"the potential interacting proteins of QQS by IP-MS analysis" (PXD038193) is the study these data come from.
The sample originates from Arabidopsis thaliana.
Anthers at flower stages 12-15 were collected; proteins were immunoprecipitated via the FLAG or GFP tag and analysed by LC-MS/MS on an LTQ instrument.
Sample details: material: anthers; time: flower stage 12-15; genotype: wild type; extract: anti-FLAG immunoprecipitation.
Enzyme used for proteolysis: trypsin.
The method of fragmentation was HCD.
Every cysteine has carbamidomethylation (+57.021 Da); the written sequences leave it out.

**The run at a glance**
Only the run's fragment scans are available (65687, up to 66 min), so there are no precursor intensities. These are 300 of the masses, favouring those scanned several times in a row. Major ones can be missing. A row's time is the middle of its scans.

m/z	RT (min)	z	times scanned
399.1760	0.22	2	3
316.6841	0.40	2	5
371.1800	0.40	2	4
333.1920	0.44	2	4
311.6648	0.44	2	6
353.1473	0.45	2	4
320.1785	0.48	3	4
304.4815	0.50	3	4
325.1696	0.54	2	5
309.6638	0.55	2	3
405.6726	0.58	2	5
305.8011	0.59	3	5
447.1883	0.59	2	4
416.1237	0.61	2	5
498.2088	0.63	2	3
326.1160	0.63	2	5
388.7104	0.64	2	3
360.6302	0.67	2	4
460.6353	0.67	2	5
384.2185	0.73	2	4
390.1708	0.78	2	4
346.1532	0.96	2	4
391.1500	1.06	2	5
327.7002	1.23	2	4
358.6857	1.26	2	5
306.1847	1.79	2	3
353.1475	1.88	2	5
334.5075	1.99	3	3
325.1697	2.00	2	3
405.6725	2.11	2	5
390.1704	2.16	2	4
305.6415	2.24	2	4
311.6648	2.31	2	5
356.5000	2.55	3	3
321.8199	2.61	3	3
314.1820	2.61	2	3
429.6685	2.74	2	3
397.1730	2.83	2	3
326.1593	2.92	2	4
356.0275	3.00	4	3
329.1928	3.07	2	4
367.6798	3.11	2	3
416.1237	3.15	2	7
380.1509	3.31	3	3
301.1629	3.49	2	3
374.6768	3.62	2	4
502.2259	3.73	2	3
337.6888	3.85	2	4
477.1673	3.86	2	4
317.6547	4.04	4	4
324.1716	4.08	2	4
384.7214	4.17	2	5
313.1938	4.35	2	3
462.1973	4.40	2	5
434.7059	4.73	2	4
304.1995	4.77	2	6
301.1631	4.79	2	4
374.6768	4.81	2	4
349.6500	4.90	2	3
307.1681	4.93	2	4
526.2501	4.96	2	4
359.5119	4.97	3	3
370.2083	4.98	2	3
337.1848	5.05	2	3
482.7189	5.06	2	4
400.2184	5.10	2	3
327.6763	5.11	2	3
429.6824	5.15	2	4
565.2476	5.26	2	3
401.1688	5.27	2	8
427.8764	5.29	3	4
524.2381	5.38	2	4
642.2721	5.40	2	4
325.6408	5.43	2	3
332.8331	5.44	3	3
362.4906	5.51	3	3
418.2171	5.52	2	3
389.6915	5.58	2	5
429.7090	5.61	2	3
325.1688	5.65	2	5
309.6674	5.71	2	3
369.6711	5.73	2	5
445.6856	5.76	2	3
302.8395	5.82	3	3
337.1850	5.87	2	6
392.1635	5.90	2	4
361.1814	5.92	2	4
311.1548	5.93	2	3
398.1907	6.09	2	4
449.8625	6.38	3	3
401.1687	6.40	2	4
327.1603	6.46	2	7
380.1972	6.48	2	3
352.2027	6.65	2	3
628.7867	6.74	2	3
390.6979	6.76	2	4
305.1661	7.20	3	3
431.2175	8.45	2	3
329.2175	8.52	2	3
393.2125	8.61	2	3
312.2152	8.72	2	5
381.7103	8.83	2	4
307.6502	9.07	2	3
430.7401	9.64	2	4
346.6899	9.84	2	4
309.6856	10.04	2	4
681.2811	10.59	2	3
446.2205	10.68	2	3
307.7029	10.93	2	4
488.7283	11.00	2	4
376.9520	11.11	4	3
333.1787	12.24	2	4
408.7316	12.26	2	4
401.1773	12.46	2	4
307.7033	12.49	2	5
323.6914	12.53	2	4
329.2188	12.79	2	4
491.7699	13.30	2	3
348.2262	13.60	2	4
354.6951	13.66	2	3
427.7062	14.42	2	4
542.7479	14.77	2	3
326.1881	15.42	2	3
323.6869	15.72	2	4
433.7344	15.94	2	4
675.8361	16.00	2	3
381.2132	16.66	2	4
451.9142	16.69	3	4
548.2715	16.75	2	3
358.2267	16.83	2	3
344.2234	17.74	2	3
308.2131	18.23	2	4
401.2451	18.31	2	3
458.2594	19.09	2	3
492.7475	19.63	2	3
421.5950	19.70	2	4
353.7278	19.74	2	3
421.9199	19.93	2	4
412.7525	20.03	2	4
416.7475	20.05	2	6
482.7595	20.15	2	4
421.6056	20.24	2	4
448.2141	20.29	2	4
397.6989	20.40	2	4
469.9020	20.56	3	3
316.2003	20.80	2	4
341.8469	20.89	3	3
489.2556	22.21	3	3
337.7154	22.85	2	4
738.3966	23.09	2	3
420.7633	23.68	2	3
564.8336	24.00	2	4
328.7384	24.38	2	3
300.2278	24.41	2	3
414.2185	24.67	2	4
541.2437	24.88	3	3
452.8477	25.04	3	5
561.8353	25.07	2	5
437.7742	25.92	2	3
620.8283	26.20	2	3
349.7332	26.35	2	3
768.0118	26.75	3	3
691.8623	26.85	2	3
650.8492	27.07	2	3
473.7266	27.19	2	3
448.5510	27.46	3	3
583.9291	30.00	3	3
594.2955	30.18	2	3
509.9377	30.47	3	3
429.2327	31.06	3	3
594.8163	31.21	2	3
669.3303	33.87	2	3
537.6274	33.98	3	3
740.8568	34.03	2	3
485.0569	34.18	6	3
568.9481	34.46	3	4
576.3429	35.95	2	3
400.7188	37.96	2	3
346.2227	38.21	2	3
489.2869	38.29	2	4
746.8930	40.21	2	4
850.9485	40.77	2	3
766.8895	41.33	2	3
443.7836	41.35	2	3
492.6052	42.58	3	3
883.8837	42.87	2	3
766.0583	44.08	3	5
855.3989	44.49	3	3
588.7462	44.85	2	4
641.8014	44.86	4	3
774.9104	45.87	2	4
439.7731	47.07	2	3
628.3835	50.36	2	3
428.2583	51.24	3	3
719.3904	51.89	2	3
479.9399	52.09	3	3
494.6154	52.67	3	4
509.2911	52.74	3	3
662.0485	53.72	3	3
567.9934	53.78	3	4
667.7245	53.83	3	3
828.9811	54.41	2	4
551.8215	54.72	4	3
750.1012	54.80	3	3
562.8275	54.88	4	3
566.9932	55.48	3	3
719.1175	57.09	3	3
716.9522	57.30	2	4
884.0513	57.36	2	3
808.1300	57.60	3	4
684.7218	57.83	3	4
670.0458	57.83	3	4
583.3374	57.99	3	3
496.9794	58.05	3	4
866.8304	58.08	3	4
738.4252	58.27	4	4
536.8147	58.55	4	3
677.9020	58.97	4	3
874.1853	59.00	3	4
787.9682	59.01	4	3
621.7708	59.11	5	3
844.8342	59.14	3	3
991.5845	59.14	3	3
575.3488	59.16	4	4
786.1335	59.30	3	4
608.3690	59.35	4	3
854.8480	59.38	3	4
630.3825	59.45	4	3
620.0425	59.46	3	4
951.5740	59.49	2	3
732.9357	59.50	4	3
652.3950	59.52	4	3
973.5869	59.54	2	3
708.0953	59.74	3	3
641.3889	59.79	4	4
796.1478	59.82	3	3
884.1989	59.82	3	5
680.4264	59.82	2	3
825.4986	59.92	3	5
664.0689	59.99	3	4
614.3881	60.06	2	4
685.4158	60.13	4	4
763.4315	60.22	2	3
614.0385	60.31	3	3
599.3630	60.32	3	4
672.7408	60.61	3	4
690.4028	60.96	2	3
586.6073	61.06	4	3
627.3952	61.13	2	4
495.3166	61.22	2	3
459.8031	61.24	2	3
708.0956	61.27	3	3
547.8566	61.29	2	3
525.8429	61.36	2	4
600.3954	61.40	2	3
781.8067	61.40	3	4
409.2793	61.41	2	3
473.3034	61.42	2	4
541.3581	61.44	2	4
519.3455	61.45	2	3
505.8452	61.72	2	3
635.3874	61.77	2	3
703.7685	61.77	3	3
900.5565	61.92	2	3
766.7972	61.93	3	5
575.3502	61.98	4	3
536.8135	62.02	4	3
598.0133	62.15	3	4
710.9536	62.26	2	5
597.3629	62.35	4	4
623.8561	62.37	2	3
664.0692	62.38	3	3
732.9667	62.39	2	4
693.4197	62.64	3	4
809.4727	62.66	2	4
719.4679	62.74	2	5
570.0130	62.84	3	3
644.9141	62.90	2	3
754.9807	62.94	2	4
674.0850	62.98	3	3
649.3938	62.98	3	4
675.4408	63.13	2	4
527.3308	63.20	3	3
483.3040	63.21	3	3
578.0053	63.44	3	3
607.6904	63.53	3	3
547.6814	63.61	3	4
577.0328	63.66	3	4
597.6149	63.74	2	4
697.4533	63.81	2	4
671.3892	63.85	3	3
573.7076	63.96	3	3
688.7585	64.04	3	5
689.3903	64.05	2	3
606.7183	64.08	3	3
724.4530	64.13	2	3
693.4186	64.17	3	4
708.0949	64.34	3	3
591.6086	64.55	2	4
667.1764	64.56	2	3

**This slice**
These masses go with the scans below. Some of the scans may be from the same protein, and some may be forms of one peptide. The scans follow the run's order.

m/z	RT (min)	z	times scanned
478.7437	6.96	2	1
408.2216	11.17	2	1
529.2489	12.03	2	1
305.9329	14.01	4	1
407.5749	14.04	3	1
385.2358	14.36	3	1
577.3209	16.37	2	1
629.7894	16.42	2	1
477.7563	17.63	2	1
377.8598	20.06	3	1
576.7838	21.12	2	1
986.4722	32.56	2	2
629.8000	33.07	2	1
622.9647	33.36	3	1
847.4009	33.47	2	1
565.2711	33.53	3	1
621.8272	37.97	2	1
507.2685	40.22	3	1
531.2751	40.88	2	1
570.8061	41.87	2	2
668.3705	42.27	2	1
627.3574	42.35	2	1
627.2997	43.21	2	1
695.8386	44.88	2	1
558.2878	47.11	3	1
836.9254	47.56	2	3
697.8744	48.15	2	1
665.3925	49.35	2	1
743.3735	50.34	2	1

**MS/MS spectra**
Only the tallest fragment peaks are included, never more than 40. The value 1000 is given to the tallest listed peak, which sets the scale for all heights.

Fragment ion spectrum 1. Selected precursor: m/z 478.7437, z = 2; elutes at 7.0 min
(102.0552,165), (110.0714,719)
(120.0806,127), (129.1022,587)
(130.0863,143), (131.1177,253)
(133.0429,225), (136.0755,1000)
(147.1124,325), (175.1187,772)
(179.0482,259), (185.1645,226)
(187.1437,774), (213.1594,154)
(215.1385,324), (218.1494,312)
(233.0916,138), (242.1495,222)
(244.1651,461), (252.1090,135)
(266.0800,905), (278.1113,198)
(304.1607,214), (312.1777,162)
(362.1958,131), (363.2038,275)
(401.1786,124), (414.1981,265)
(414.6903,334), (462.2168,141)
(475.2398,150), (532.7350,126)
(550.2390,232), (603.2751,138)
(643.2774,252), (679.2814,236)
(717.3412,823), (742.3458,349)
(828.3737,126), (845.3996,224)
Matched peaks: 175.1187 y1 | 304.1607 y2 | 643.2774 y5 | 742.3458 y6 | 215.1385 b2 | 401.1786 y3-H2O | 187.1437 a2 | 102.0552 Imm-E | 110.0714 Imm-H
Best candidate: TIVSHDER, probability 45% / KYFVDER, probability 45%
The evidence is split between these peptides.

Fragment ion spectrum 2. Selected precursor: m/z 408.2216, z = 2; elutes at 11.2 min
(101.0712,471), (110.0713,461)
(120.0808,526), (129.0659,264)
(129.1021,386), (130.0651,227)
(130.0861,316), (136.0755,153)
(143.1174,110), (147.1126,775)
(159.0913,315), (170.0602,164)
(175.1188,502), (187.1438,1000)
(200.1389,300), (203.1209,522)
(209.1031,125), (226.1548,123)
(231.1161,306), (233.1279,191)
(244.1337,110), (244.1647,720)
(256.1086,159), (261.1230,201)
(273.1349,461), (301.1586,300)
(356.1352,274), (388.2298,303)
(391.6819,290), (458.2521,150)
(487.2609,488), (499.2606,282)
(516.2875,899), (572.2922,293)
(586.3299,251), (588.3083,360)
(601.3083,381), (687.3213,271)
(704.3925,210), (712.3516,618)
Matched peaks: none made
Best candidate: no peptide assigned

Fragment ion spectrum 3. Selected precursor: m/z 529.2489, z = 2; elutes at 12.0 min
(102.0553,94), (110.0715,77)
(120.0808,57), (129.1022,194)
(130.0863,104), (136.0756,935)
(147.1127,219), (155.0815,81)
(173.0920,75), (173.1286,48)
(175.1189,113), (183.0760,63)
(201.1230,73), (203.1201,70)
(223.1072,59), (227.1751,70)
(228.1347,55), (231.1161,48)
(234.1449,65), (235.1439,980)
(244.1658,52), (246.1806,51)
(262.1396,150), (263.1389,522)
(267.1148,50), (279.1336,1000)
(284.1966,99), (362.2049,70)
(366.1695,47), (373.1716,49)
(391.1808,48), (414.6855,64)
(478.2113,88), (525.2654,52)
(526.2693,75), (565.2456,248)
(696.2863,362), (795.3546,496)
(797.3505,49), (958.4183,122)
Matched peaks: 147.1127 y1 | 262.1396 y2 | 391.1808 y3 | 478.2113 y4 | 565.2456 y5 | 696.2863 y6 | 795.3546 y7 | 958.4183 y8 | 263.1389 b2 | 362.2049 b3 | 129.1022 y1-H2O | 130.0863 y1-NH3 | 373.1716 y3-H2O | 235.1439 a2 | 203.1201 int(VM-CO) | 231.1161 int(VM) | 102.0553 Imm-E | 136.0756 Imm-Y
Best candidate: VYVMSSEDK, probability 99%

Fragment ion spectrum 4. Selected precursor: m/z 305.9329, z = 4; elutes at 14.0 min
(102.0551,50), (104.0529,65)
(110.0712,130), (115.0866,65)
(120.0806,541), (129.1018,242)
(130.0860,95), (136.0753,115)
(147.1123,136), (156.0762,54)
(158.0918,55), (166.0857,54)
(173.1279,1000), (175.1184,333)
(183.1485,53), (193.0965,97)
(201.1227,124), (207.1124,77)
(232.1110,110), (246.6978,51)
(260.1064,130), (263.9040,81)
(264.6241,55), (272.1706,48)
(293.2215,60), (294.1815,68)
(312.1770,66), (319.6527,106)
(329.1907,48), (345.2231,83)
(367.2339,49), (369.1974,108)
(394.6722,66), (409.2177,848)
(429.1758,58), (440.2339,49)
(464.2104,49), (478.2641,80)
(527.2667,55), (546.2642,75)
Matched peaks: 175.1184 y1 | 312.1770 y2 | 369.1974 y3 | 440.2339 y4 | 527.2667 y5 | 158.0918 y1-NH3 | 319.6527 y6-H2O++ | 102.0551 Imm-E | 110.0712 Imm-H
Best candidate: LKPLLESAGHR, probability 99%

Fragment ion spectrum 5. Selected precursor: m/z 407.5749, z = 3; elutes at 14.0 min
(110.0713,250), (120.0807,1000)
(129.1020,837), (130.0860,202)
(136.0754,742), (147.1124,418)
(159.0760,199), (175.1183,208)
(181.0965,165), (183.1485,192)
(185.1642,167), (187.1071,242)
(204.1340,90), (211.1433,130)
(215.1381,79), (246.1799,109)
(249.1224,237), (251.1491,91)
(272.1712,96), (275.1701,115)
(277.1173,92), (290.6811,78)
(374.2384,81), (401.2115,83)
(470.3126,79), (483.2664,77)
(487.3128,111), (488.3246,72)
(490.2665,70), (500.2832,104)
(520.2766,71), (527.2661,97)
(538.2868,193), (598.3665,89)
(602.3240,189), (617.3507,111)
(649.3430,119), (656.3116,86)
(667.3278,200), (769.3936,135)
Matched peaks: 175.1183 y1 | 527.2661 y5 | 656.3116 y6 | 769.3936 y7 | 490.2665 y9++ | 110.0713 Imm-H
Best candidate: LKPLLESAGHR, probability 90%

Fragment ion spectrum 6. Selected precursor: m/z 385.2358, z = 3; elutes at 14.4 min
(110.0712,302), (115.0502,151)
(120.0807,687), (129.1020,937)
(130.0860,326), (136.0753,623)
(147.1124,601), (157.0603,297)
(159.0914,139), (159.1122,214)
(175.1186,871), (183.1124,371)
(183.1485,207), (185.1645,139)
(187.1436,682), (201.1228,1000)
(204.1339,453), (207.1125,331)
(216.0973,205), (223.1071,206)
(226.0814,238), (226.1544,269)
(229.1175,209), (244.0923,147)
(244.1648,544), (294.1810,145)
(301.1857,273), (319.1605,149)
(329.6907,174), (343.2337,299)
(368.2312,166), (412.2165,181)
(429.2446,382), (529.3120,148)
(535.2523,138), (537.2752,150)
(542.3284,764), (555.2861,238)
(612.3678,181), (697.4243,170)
Matched peaks: 147.1124 y1 | 244.1648 y2 | 301.1857 y3 | 429.2446 y4 | 542.3284 y5 | 226.1544 b2 | 612.3678 b6 | 129.1020 y1-H2O | 130.0860 y1-NH3 | 412.2165 y4-NH3
Best candidate: KPTVSVIQGPK, probability 99%

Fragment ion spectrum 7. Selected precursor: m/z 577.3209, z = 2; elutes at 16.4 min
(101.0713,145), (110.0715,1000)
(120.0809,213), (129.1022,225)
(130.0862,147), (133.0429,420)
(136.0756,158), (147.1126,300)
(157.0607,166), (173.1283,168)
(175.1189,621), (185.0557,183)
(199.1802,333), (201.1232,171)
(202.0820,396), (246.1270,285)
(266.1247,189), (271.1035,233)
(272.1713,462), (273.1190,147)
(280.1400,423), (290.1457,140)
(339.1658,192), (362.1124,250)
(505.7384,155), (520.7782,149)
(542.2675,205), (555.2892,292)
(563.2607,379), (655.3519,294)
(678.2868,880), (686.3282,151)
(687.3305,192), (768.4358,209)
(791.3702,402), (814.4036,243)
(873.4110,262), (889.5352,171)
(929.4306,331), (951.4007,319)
Matched peaks: 175.1189 y1 | 542.2675 y4 | 655.3519 y5 | 768.4358 y6 | 520.7782 y9++ | 201.1232 b2 | 173.1283 a2 | 273.1190 int(SGQ) | 101.0713 Imm-Q | 110.0715 Imm-H
Best candidate: LSGQLLEHTR, probability 99%

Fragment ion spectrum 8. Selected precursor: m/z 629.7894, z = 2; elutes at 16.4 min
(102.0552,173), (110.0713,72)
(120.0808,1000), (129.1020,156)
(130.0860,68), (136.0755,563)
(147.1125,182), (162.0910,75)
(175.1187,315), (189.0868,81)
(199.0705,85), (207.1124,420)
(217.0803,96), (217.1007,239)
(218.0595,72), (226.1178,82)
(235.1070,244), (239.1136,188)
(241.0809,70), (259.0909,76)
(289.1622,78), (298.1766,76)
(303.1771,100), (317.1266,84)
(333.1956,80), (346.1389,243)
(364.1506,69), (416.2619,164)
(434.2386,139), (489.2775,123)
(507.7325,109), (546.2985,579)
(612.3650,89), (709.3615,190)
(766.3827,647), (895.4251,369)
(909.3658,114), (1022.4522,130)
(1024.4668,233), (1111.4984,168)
Matched peaks: 175.1187 y1 | 303.1771 y2 | 489.2775 y4 | 546.2985 y5 | 709.3615 y6 | 766.3827 y7 | 895.4251 y8 | 1024.4668 y9 | 1111.4984 y10 | 235.1070 b2 | 364.1506 b3 | 346.1389 b3-H2O | 207.1124 a2 | 189.0868 int(SE-CO) | 199.0705 int(SE-H2O) | 217.0803 int(SE) | 241.0809 int(EE-H2O) | 259.0909 int(EE) | 102.0552 Imm-E | 120.0808 Imm-F | 136.0755 Imm-Y
Best candidate: FSEEGYGSVQR, probability 99%

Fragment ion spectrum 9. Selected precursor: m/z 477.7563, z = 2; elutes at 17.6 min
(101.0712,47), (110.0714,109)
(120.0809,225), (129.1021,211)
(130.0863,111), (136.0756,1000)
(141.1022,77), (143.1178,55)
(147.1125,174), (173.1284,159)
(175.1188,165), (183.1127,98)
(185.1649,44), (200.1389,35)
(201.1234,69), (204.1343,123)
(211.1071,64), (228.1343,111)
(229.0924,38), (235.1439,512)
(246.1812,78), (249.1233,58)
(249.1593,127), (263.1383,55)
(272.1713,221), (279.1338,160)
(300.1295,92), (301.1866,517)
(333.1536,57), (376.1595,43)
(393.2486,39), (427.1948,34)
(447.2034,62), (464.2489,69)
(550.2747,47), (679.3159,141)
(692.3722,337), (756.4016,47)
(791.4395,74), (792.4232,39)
Matched peaks: 147.1125 y1 | 246.1812 y2 | 393.2486 y3 | 692.3722 y6 | 791.4395 y7 | 263.1383 b2 | 129.1021 y1-H2O | 130.0863 y1-NH3 | 235.1439 a2 | 300.1295 int(GNQ) | 101.0712 Imm-Q | 120.0809 Imm-F | 136.0756 Imm-Y
Best candidate: YVGNQFVK, probability 98%

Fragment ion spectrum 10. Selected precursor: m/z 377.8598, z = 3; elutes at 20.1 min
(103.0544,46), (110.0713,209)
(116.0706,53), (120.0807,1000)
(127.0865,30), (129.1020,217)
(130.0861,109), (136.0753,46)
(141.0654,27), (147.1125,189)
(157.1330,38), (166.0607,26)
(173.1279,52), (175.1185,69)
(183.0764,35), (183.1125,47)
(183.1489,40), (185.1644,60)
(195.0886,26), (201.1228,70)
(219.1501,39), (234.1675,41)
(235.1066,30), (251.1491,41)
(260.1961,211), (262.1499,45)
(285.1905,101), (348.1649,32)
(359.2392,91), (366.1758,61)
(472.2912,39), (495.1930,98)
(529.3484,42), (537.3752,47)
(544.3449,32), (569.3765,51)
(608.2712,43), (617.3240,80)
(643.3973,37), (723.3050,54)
Matched peaks: 147.1125 y1 | 260.1961 y2 | 617.3240 y7 | 129.1020 y1-H2O | 130.0861 y1-NH3 | 235.1066 a2 | 195.0886 int(HG) | 251.1491 int(IH) | 366.1758 int(DIH) | 110.0713 Imm-H | 120.0807 Imm-F
Best candidate: FDIHGGGADLK picked at isotope +2, probability 55%

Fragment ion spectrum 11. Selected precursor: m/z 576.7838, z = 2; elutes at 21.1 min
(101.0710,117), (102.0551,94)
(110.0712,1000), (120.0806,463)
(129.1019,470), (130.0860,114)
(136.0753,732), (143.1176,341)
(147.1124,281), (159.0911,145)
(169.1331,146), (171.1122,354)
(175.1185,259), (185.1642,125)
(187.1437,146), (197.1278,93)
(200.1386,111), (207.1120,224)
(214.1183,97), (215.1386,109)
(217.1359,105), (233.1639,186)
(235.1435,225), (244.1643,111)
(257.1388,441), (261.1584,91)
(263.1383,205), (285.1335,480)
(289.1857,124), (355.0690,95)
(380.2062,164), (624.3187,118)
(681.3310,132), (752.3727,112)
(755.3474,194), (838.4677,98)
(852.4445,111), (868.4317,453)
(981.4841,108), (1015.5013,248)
Matched peaks: 175.1185 y1 | 755.3474 y6 | 868.4317 y7 | 1015.5013 y8 | 285.1335 b2 | 380.2062 b3-H2O | 257.1388 a2 | 233.1639 int(FL-CO) | 261.1584 int(FL) | 101.0710 Imm-Q | 110.0712 Imm-H | 120.0806 Imm-F | 136.0753 Imm-Y
Best candidate: HFLMSAQYR, probability 99%

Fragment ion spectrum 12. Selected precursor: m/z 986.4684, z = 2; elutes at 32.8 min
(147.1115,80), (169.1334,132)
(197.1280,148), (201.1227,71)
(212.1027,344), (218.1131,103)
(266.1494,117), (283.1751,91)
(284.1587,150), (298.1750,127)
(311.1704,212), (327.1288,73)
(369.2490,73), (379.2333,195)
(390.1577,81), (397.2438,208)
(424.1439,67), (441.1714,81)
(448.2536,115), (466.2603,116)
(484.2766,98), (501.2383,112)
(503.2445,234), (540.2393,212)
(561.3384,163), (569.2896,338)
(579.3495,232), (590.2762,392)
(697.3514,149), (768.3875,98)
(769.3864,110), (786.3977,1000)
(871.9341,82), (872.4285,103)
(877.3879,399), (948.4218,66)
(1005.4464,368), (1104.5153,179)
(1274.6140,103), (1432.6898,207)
Matched peaks: 147.1115 y1 | 877.3879 y8 | 948.4218 y9 | 1005.4464 y10 | 1104.5153 y11 | 1274.6140 y13 | 1432.6898 y15 | 871.9341 y18++ | 327.1288 b3 | 441.1714 b4 | 540.2393 b5 | 424.1439 b4-NH3 | 311.1704 int(PNV) | 872.4285 y18++ isotope
Best candidate: NDPNVGTGLVGAPACGDVMK, probability 99%

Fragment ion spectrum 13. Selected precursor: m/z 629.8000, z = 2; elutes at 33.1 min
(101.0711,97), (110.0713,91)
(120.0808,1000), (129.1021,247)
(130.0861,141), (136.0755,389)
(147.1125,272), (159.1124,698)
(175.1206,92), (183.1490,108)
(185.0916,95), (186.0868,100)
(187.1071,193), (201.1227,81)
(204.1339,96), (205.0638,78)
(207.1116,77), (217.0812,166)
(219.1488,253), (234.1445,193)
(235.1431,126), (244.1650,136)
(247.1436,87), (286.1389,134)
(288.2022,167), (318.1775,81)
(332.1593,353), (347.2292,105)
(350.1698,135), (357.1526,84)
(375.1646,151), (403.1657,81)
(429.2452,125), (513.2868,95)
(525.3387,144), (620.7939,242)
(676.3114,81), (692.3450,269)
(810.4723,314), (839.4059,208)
Matched peaks: 147.1125 y1 | 234.1445 y2 | 347.2292 y3 | 692.3450 y6 | 839.4059 y7 | 186.0868 b2 | 129.1021 y1-H2O | 130.0861 y1-NH3 | 101.0711 a1 | 620.7939 p-H2O++ | 120.0808 Imm-F
Best candidate: QGSFFTEDLSK, probability 99%

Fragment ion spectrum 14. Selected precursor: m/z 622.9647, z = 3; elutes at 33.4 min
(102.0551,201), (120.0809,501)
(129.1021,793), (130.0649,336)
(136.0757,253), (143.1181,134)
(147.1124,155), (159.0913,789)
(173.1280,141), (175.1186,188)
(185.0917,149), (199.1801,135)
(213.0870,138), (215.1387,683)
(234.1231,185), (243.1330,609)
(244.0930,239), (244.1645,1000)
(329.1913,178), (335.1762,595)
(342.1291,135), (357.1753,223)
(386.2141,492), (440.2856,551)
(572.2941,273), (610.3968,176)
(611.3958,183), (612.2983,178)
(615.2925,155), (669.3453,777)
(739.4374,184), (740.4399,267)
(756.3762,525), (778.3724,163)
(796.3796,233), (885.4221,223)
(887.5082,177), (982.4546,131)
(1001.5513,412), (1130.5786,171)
Matched peaks: 175.1186 y1 | 329.1913 y3 | 386.2141 y4 | 572.2941 y5 | 669.3453 y6 | 335.1762 y6++ | 756.3762 y7 | 885.4221 y8 | 612.2983 b6 | 796.3796 b8 | 982.4546 b9 | 778.3724 b8-H2O | 342.1291 int(PDE) | 102.0551 Imm-E | 159.0913 Imm-W
Best candidate: AAKPDEPSWESPWGPGR, probability 99%

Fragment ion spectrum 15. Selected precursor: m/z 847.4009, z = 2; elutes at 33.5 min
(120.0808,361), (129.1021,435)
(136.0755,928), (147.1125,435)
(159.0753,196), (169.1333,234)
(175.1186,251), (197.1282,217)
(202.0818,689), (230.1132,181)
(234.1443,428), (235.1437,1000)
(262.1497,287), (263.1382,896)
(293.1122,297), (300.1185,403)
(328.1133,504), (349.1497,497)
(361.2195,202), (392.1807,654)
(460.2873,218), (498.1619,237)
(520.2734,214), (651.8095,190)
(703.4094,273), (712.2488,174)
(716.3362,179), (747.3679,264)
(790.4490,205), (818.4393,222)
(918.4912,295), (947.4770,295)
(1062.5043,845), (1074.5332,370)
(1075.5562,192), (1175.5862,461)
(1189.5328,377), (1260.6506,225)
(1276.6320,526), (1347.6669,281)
Matched peaks: 147.1125 y1 | 234.1443 y2 | 1189.5328 y11 | 651.8095 y12++ | 716.3362 y13++ | 263.1382 b2 | 392.1807 b3 | 129.1021 y1-H2O | 235.1437 a2 | 136.0755 Imm-Y
Best candidate: VYEIDGGDHMVMLSK, probability 85%

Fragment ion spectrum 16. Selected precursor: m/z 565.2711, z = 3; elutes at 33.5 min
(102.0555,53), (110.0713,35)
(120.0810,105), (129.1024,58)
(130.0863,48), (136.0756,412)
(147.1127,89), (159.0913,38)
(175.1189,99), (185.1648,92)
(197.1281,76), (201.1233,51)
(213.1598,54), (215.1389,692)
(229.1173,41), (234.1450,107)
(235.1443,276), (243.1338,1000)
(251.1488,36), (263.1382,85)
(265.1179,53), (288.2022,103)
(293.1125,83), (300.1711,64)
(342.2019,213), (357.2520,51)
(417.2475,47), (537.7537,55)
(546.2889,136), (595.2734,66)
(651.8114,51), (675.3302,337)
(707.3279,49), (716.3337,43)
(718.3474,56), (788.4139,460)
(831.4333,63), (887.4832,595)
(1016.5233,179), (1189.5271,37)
The same neutral mass as scan 15, in a different charge state and at about the same time. Shared peaks include that scan's b2, y1, y2, y11, y12++ and y13++.
Matched peaks: 147.1127 y1 | 234.1450 y2 | 537.7537 y10++ | 1189.5271 y11 | 595.2734 y11++ | 651.8114 y12++ | 716.3337 y13++ | 263.1382 b2 | 129.1024 y1-H2O | 130.0863 y1-NH3 | 707.3279 y13-H2O++ | 235.1443 a2 | 102.0555 Imm-E | 110.0713 Imm-H | 136.0756 Imm-Y
Best candidate: VYEIDGGDHMVMLSK, probability 90%

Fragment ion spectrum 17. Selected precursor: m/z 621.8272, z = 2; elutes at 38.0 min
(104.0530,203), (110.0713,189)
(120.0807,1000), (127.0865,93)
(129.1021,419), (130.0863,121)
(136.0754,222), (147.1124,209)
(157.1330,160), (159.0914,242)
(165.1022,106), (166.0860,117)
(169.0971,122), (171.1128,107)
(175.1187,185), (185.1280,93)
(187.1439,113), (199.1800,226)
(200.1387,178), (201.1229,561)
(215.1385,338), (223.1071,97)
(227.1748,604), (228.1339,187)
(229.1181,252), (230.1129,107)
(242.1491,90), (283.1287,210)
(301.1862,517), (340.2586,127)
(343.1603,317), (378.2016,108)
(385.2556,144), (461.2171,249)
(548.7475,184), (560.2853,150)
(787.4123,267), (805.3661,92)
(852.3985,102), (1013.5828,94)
Matched peaks: 147.1124 y1 | 301.1862 y3 | 461.2171 y4 | 560.2853 y5 | 787.4123 y7 | 229.1181 b2 | 343.1603 b3 | 129.1021 y1-H2O | 130.0863 y1-NH3 | 201.1229 a2
Best candidate: DLNINIVCPGK, probability 99%

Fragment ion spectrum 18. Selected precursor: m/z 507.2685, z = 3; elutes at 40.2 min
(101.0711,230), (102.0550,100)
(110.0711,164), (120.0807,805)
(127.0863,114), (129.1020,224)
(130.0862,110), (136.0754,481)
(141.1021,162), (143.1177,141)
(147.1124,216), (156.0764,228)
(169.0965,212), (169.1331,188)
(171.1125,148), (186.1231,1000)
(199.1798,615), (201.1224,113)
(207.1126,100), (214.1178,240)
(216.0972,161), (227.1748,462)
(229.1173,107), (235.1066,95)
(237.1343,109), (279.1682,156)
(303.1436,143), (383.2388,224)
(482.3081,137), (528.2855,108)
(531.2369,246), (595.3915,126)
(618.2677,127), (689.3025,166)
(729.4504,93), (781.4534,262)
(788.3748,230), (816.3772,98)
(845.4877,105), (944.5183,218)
Matched peaks: 147.1124 y1 | 383.2388 y3 | 482.3081 y4 | 595.3915 y5 | 781.4534 y7 | 944.5183 y8 | 214.1178 b2 | 129.1020 y1-H2O | 130.0862 y1-NH3 | 186.1231 a2 | 207.1126 int(FS-CO) | 216.0972 int(SQ) | 235.1066 int(FS) | 237.1343 int(VH) | 101.0711 Imm-Q | 102.0550 Imm-E | 110.0711 Imm-H | 120.0807 Imm-F | 136.0754 Imm-Y
Best candidate: NVFSQYGEIVHVK, probability 99%

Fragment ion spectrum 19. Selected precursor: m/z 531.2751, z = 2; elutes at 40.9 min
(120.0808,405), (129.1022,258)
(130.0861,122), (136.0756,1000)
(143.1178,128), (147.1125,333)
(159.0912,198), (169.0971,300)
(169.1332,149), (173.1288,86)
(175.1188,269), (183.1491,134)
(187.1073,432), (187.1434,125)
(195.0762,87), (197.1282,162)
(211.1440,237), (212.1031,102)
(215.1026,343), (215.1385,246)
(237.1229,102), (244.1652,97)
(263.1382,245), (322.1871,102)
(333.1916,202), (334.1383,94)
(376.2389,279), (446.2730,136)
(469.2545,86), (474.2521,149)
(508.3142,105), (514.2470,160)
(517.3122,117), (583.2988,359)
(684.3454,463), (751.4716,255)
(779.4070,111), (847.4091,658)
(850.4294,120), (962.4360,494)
Matched peaks: 147.1125 y1 | 333.1916 y2 | 446.2730 y3 | 517.3122 y4 | 779.4070 y6 | 474.2521 y8++ | 212.1031 b2 | 129.1022 y1-H2O | 130.0861 y1-NH3 | 195.0762 b2-NH3 | 334.1383 int(ADF) | 120.0808 Imm-F | 159.0912 Imm-W
Best candidate: NPADFALWK, probability 99%
Further peaks fit a co-eluting peptide: VDYTNFFR [z=2] - 175.1188 y1 | 215.1026 b2 | 322.1871 y2 | 469.2545 y3 | 583.2988 y4 | 684.3454 y5 | 847.4091 y6 | 962.4360 y7

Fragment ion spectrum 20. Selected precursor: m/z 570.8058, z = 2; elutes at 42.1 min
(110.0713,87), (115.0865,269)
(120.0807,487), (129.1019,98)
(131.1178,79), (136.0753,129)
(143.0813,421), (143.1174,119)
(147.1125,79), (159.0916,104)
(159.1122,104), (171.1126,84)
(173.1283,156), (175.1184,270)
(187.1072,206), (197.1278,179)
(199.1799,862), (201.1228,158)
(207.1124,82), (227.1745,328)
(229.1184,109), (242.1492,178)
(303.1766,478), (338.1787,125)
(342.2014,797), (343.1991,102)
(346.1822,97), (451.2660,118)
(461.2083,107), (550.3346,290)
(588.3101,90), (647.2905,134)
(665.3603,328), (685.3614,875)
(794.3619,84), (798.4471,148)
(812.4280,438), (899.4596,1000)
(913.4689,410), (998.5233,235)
Matched peaks: 175.1184 y1 | 338.1787 y2 | 451.2660 y3 | 550.3346 y4 | 665.3603 y5 | 812.4280 y6 | 899.4596 y7 | 998.5233 y8 | 143.0813 b2 | 242.1492 b3 | 115.0865 a2 | 143.1174 int(AV-CO) | 159.1122 int(VS-CO) | 171.1126 int(AV) | 187.1072 int(VS) | 120.0807 Imm-F | 136.0753 Imm-Y
Best candidate: AAVSFDVLYR, probability 99%

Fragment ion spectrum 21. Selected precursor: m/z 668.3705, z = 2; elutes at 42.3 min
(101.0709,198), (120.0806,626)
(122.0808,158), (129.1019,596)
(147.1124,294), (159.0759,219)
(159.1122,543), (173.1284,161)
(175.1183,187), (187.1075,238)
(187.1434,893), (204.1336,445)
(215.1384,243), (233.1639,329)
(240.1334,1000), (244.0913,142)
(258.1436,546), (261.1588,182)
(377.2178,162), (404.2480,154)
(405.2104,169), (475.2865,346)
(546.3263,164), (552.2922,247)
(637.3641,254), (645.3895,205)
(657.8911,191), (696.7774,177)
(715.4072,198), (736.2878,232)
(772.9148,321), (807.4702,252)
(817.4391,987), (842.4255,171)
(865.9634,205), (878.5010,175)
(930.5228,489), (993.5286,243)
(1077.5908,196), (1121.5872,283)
Matched peaks: 175.1183 y1 | 637.3641 y5 | 807.4702 y7 | 878.5010 y8 | 993.5286 y9 | 1121.5872 y10 | 215.1384 b2 | 552.2922 y10-H2O++ | 187.1434 a2 | 244.0913 int(DAG) | 101.0709 Imm-Q
Best candidate: TIQDAGLYSVLR, probability 95%
Further peaks fit a co-eluting peptide: GSLFLGDVATQVK [z=2] - 147.1124 y1 | 258.1436 b3 | 405.2104 b4 | 475.2865 y4 | 546.3263 y5 | 645.3895 y6 | 817.4391 y8 | 930.5228 y9 | 1077.5908 y10

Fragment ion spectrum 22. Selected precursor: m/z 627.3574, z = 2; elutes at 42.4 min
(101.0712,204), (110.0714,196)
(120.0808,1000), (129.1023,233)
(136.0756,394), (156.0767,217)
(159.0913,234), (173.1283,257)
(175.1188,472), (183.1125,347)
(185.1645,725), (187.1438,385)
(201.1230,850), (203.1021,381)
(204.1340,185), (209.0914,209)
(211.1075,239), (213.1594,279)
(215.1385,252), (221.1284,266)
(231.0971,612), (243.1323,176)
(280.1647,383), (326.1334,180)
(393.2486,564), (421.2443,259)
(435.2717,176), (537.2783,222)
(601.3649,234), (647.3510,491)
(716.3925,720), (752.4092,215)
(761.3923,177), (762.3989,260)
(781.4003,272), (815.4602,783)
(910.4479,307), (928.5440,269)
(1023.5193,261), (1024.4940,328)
Matched peaks: 204.1340 y2 | 601.3649 y6 | 716.3925 y7 | 815.4602 y8 | 928.5440 y9 | 129.1023 y1-H2O | 209.0914 b2-H2O | 421.2443 b4-H2O
Best candidate: EPVIVDLNGLGK, probability 90%

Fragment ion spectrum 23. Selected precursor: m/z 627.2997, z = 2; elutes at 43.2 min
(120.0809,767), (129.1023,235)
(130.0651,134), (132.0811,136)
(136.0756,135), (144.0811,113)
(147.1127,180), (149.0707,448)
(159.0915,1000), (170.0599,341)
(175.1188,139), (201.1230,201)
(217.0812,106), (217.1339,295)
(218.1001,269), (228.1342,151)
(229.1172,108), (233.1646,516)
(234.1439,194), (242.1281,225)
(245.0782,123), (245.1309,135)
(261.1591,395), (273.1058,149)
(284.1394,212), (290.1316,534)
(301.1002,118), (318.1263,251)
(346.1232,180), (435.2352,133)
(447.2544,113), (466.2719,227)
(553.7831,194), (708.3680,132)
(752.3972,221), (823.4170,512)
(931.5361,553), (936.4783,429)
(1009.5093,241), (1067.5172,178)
Matched peaks: 147.1127 y1 | 234.1439 y2 | 447.2544 y4 | 708.3680 y6 | 936.4783 y8 | 1067.5172 y9 | 318.1263 b2 | 129.1023 y1-H2O | 290.1316 a2 | 120.0809 Imm-F | 159.0915 Imm-W
Best candidate: WMIDNFNVSK, probability 99%

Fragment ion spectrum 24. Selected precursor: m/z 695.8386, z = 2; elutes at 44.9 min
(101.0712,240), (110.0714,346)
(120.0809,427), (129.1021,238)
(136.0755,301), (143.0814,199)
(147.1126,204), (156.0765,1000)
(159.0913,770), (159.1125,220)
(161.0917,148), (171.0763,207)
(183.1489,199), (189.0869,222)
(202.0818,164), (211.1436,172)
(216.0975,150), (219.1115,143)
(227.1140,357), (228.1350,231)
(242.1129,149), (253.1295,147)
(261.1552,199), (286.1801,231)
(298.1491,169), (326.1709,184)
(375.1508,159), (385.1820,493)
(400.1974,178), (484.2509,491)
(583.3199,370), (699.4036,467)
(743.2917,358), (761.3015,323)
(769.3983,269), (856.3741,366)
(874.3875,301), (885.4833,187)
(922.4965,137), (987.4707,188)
Matched peaks: 147.1126 y1 | 261.1552 y2 | 699.4036 y6 | 885.4833 y7 | 189.0869 b2 | 375.1508 b4 | 129.1021 y1-H2O | 171.0763 b2-H2O | 242.1129 b3-H2O | 161.0917 a2 | 326.1709 int(PDL) | 159.0913 Imm-W
Best candidate: STADMWPDLINK, probability 99%

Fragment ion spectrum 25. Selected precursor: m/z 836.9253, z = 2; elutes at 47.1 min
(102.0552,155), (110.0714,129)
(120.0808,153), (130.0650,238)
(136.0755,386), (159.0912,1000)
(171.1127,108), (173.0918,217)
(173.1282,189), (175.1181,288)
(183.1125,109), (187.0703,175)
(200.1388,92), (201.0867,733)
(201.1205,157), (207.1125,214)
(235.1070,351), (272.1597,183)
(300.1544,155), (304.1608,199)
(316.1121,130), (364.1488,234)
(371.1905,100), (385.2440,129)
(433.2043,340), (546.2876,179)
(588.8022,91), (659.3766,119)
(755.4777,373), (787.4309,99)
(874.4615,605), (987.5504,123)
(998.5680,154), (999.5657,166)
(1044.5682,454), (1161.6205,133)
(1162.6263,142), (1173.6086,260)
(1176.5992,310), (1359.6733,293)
Matched peaks: 175.1181 y1 | 304.1608 y2 | 433.2043 y3 | 546.2876 y4 | 659.3766 y5 | 787.4309 y6 | 874.4615 y7 | 987.5504 y8 | 1044.5682 y9 | 1173.6086 y10 | 1359.6733 y12 | 201.0867 b2 | 371.1905 b4 | 173.0918 a2 | 171.1127 int(IG) | 187.0703 int(GE) | 300.1544 int(EIG) | 316.1121 int(GEE) | 102.0552 Imm-E
Best candidate: AEIGEEGISQLIEER, probability 99%

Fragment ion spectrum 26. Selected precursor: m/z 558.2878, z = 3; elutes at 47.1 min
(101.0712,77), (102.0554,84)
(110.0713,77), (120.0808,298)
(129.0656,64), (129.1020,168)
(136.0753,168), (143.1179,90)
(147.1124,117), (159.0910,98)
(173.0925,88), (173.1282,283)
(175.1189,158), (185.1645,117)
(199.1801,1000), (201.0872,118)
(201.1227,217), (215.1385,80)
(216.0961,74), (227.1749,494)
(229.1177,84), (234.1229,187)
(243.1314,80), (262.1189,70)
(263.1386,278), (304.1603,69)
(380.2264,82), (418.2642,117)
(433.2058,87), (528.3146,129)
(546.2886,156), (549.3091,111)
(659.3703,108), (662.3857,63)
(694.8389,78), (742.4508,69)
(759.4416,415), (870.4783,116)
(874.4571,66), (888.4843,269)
Same neutral mass as scan 25, at another charge and at about the same time. The peaks in common include scan 25's b2, y1, y2, y3, y4, y5 and y7.
Matched peaks: 175.1189 y1 | 304.1603 y2 | 433.2058 y3 | 546.2886 y4 | 659.3703 y5 | 874.4571 y7 | 201.0872 b2 | 173.0925 a2 | 101.0712 Imm-Q | 102.0554 Imm-E
Best candidate: AEIGEEGISQLIEER, probability 90%
Further peaks fit a co-eluting peptide: LIEPLMSLAK [z=2] - 147.1124 y1 | 227.1749 b2 | 418.2642 y4 | 549.3091 y5 | 662.3857 y6 | 759.4416 y7 | 888.4843 y8

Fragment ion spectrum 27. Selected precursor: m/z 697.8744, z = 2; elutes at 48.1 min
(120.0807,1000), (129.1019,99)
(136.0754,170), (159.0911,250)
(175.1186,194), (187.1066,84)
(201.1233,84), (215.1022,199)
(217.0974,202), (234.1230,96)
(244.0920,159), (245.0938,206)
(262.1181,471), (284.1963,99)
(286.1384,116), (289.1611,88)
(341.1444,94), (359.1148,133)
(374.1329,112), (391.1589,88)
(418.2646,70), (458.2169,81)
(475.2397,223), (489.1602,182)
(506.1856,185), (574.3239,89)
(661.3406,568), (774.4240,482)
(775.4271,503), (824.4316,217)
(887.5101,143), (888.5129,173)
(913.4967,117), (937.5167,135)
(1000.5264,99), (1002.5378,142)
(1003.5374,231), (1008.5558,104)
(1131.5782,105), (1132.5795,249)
Matched peaks: 418.2646 y4 | 824.4316 y7 | 937.5167 y8 | 1008.5558 y9 | 215.1022 b2 | 286.1384 b3 | 129.1019 y1-H2O | 187.1066 a2 | 120.0807 Imm-F
Best candidate: VDATAIFCVGTIK, probability 99%

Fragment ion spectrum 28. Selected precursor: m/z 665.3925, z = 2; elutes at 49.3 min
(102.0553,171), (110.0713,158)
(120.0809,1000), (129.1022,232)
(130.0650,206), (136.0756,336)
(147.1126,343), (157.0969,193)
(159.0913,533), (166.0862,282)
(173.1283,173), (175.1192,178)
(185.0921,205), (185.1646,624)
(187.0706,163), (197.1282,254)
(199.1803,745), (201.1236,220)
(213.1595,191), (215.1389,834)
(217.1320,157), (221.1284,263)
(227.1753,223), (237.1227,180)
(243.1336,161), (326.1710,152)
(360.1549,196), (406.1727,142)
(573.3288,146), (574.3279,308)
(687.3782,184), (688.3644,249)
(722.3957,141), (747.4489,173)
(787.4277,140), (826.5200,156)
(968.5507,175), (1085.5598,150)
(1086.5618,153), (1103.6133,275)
Matched peaks: 147.1126 y1 | 747.4489 y6 | 1103.6133 y9 | 227.1753 b2 | 129.1022 y1-H2O | 199.1803 a2 | 102.0553 Imm-E
Best candidate: IINEICTILIK, probability 90%

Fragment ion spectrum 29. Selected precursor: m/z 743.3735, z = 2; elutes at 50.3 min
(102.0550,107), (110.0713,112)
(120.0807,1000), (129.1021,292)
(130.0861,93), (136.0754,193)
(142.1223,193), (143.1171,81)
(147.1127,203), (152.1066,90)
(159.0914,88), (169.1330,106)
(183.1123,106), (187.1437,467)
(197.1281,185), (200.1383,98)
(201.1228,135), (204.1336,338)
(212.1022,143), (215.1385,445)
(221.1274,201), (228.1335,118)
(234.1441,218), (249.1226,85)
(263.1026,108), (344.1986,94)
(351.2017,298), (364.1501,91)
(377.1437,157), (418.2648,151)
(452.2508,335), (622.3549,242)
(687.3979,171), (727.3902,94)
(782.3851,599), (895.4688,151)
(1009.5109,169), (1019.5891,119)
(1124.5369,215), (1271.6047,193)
Matched peaks: 147.1127 y1 | 204.1336 y2 | 351.2017 y3 | 452.2508 y4 | 622.3549 y6 | 782.3851 y7 | 895.4688 y8 | 1009.5109 y9 | 1124.5369 y10 | 1271.6047 y11 | 215.1385 b2 | 129.1021 y1-H2O | 130.0861 y1-NH3 | 197.1281 b2-H2O | 344.1986 b3-H2O | 187.1437 a2 | 200.1383 int(NI-CO) | 221.1274 int(TF-CO) | 228.1335 int(NI) | 249.1226 int(TF) | 263.1026 int(FD) | 364.1501 int(TFD) | 377.1437 int(FDN) | 120.0807 Imm-F
Best candidate: LTFDNICGLTFGK, probability 99%

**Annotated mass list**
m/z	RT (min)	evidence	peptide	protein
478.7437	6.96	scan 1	TIVSHDER (only a guess)	BGAL7, if the peptide is right
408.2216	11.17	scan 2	no label	-
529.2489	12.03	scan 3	VYVMSSEDK	HNL
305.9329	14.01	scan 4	LKPLLESAGHR	HNL
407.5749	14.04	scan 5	LKPLLESAGHR	HNL
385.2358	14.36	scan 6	KPTVSVIQGPK	CLC2
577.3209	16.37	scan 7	LSGQLLEHTR	At5g38830
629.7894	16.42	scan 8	FSEEGYGSVQR	HNL
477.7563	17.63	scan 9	YVGNQFVK	BGAL7
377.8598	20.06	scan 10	FDIHGGGADLK picked at isotope +2 (uncertain)	At5g38830 (or a close relative), if the peptide is right
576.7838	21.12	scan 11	HFLMSAQYR	At5g38830 (or a close relative)
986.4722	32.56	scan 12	NDPNVGTGLVGAPACGDVMK	ISU1
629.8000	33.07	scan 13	QGSFFTEDLSK	HNL
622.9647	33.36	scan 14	AAKPDEPSWESPWGPGR	At5g38830
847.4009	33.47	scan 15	VYEIDGGDHMVMLSK	HNL
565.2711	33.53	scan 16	VYEIDGGDHMVMLSK	HNL
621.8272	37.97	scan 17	DLNINIVCPGK	MTN2
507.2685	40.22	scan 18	NVFSQYGEIVHVK	RBP45B
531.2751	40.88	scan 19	NPADFALWK	At5g38830
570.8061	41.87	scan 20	AAVSFDVLYR	At5g38830
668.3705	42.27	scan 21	TIQDAGLYSVLR	BGAL7
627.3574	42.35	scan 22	EPVIVDLNGLGK	BGAL7
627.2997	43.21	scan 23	WMIDNFNVSK	HNL
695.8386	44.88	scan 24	STADMWPDLINK	BGAL7
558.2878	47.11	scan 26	AEIGEEGISQLIEER	At5g38830
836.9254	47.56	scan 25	AEIGEEGISQLIEER	At5g38830
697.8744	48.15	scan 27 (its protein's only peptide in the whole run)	VDATAIFCVGTIK	NRPB7 (rests on one peptide)
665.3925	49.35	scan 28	IINEICTILIK	CYP86A7
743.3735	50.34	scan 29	LTFDNICGLTFGK	CYP86A7 (or a close relative)

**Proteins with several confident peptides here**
- Scans 3, 4, 5, 8, 13, 15, 16 and 23: 6 peptides of Alpha-hydroxynitrile lyase (HNL, Q9LFT6). These scans cover residues 23-33, 176-186, 190-209 and 218-242 of its 258 residues.
- Scans 7, 11, 14, 19, 20, 25 and 26: 6 peptides of Cysteine--tRNA ligase 2, cytoplasmic (At5g38830, B3LFA4). These scans cover residues 49-58, 160-169, 182-207, 296-304 and 450-464 of its 511 residues. 1 of the peptides could also come from a close relative. Scan 10 may belong here too.
- Scans 9, 21, 22 and 24: 4 peptides of Beta-galactosidase 7 (BGAL7, Q9SCV5). These scans cover residues 54-65, 104-115, 511-518 and 636-647 of its 826 residues. Scan 1 may belong here too.
- Scans 28 and 29: 2 peptides of Cytochrome P450 86A7 (CYP86A7, Q9CAD6). These scans cover residues 182-194 and 331-341 of its 523 residues. 1 of the peptides could also come from a close relative.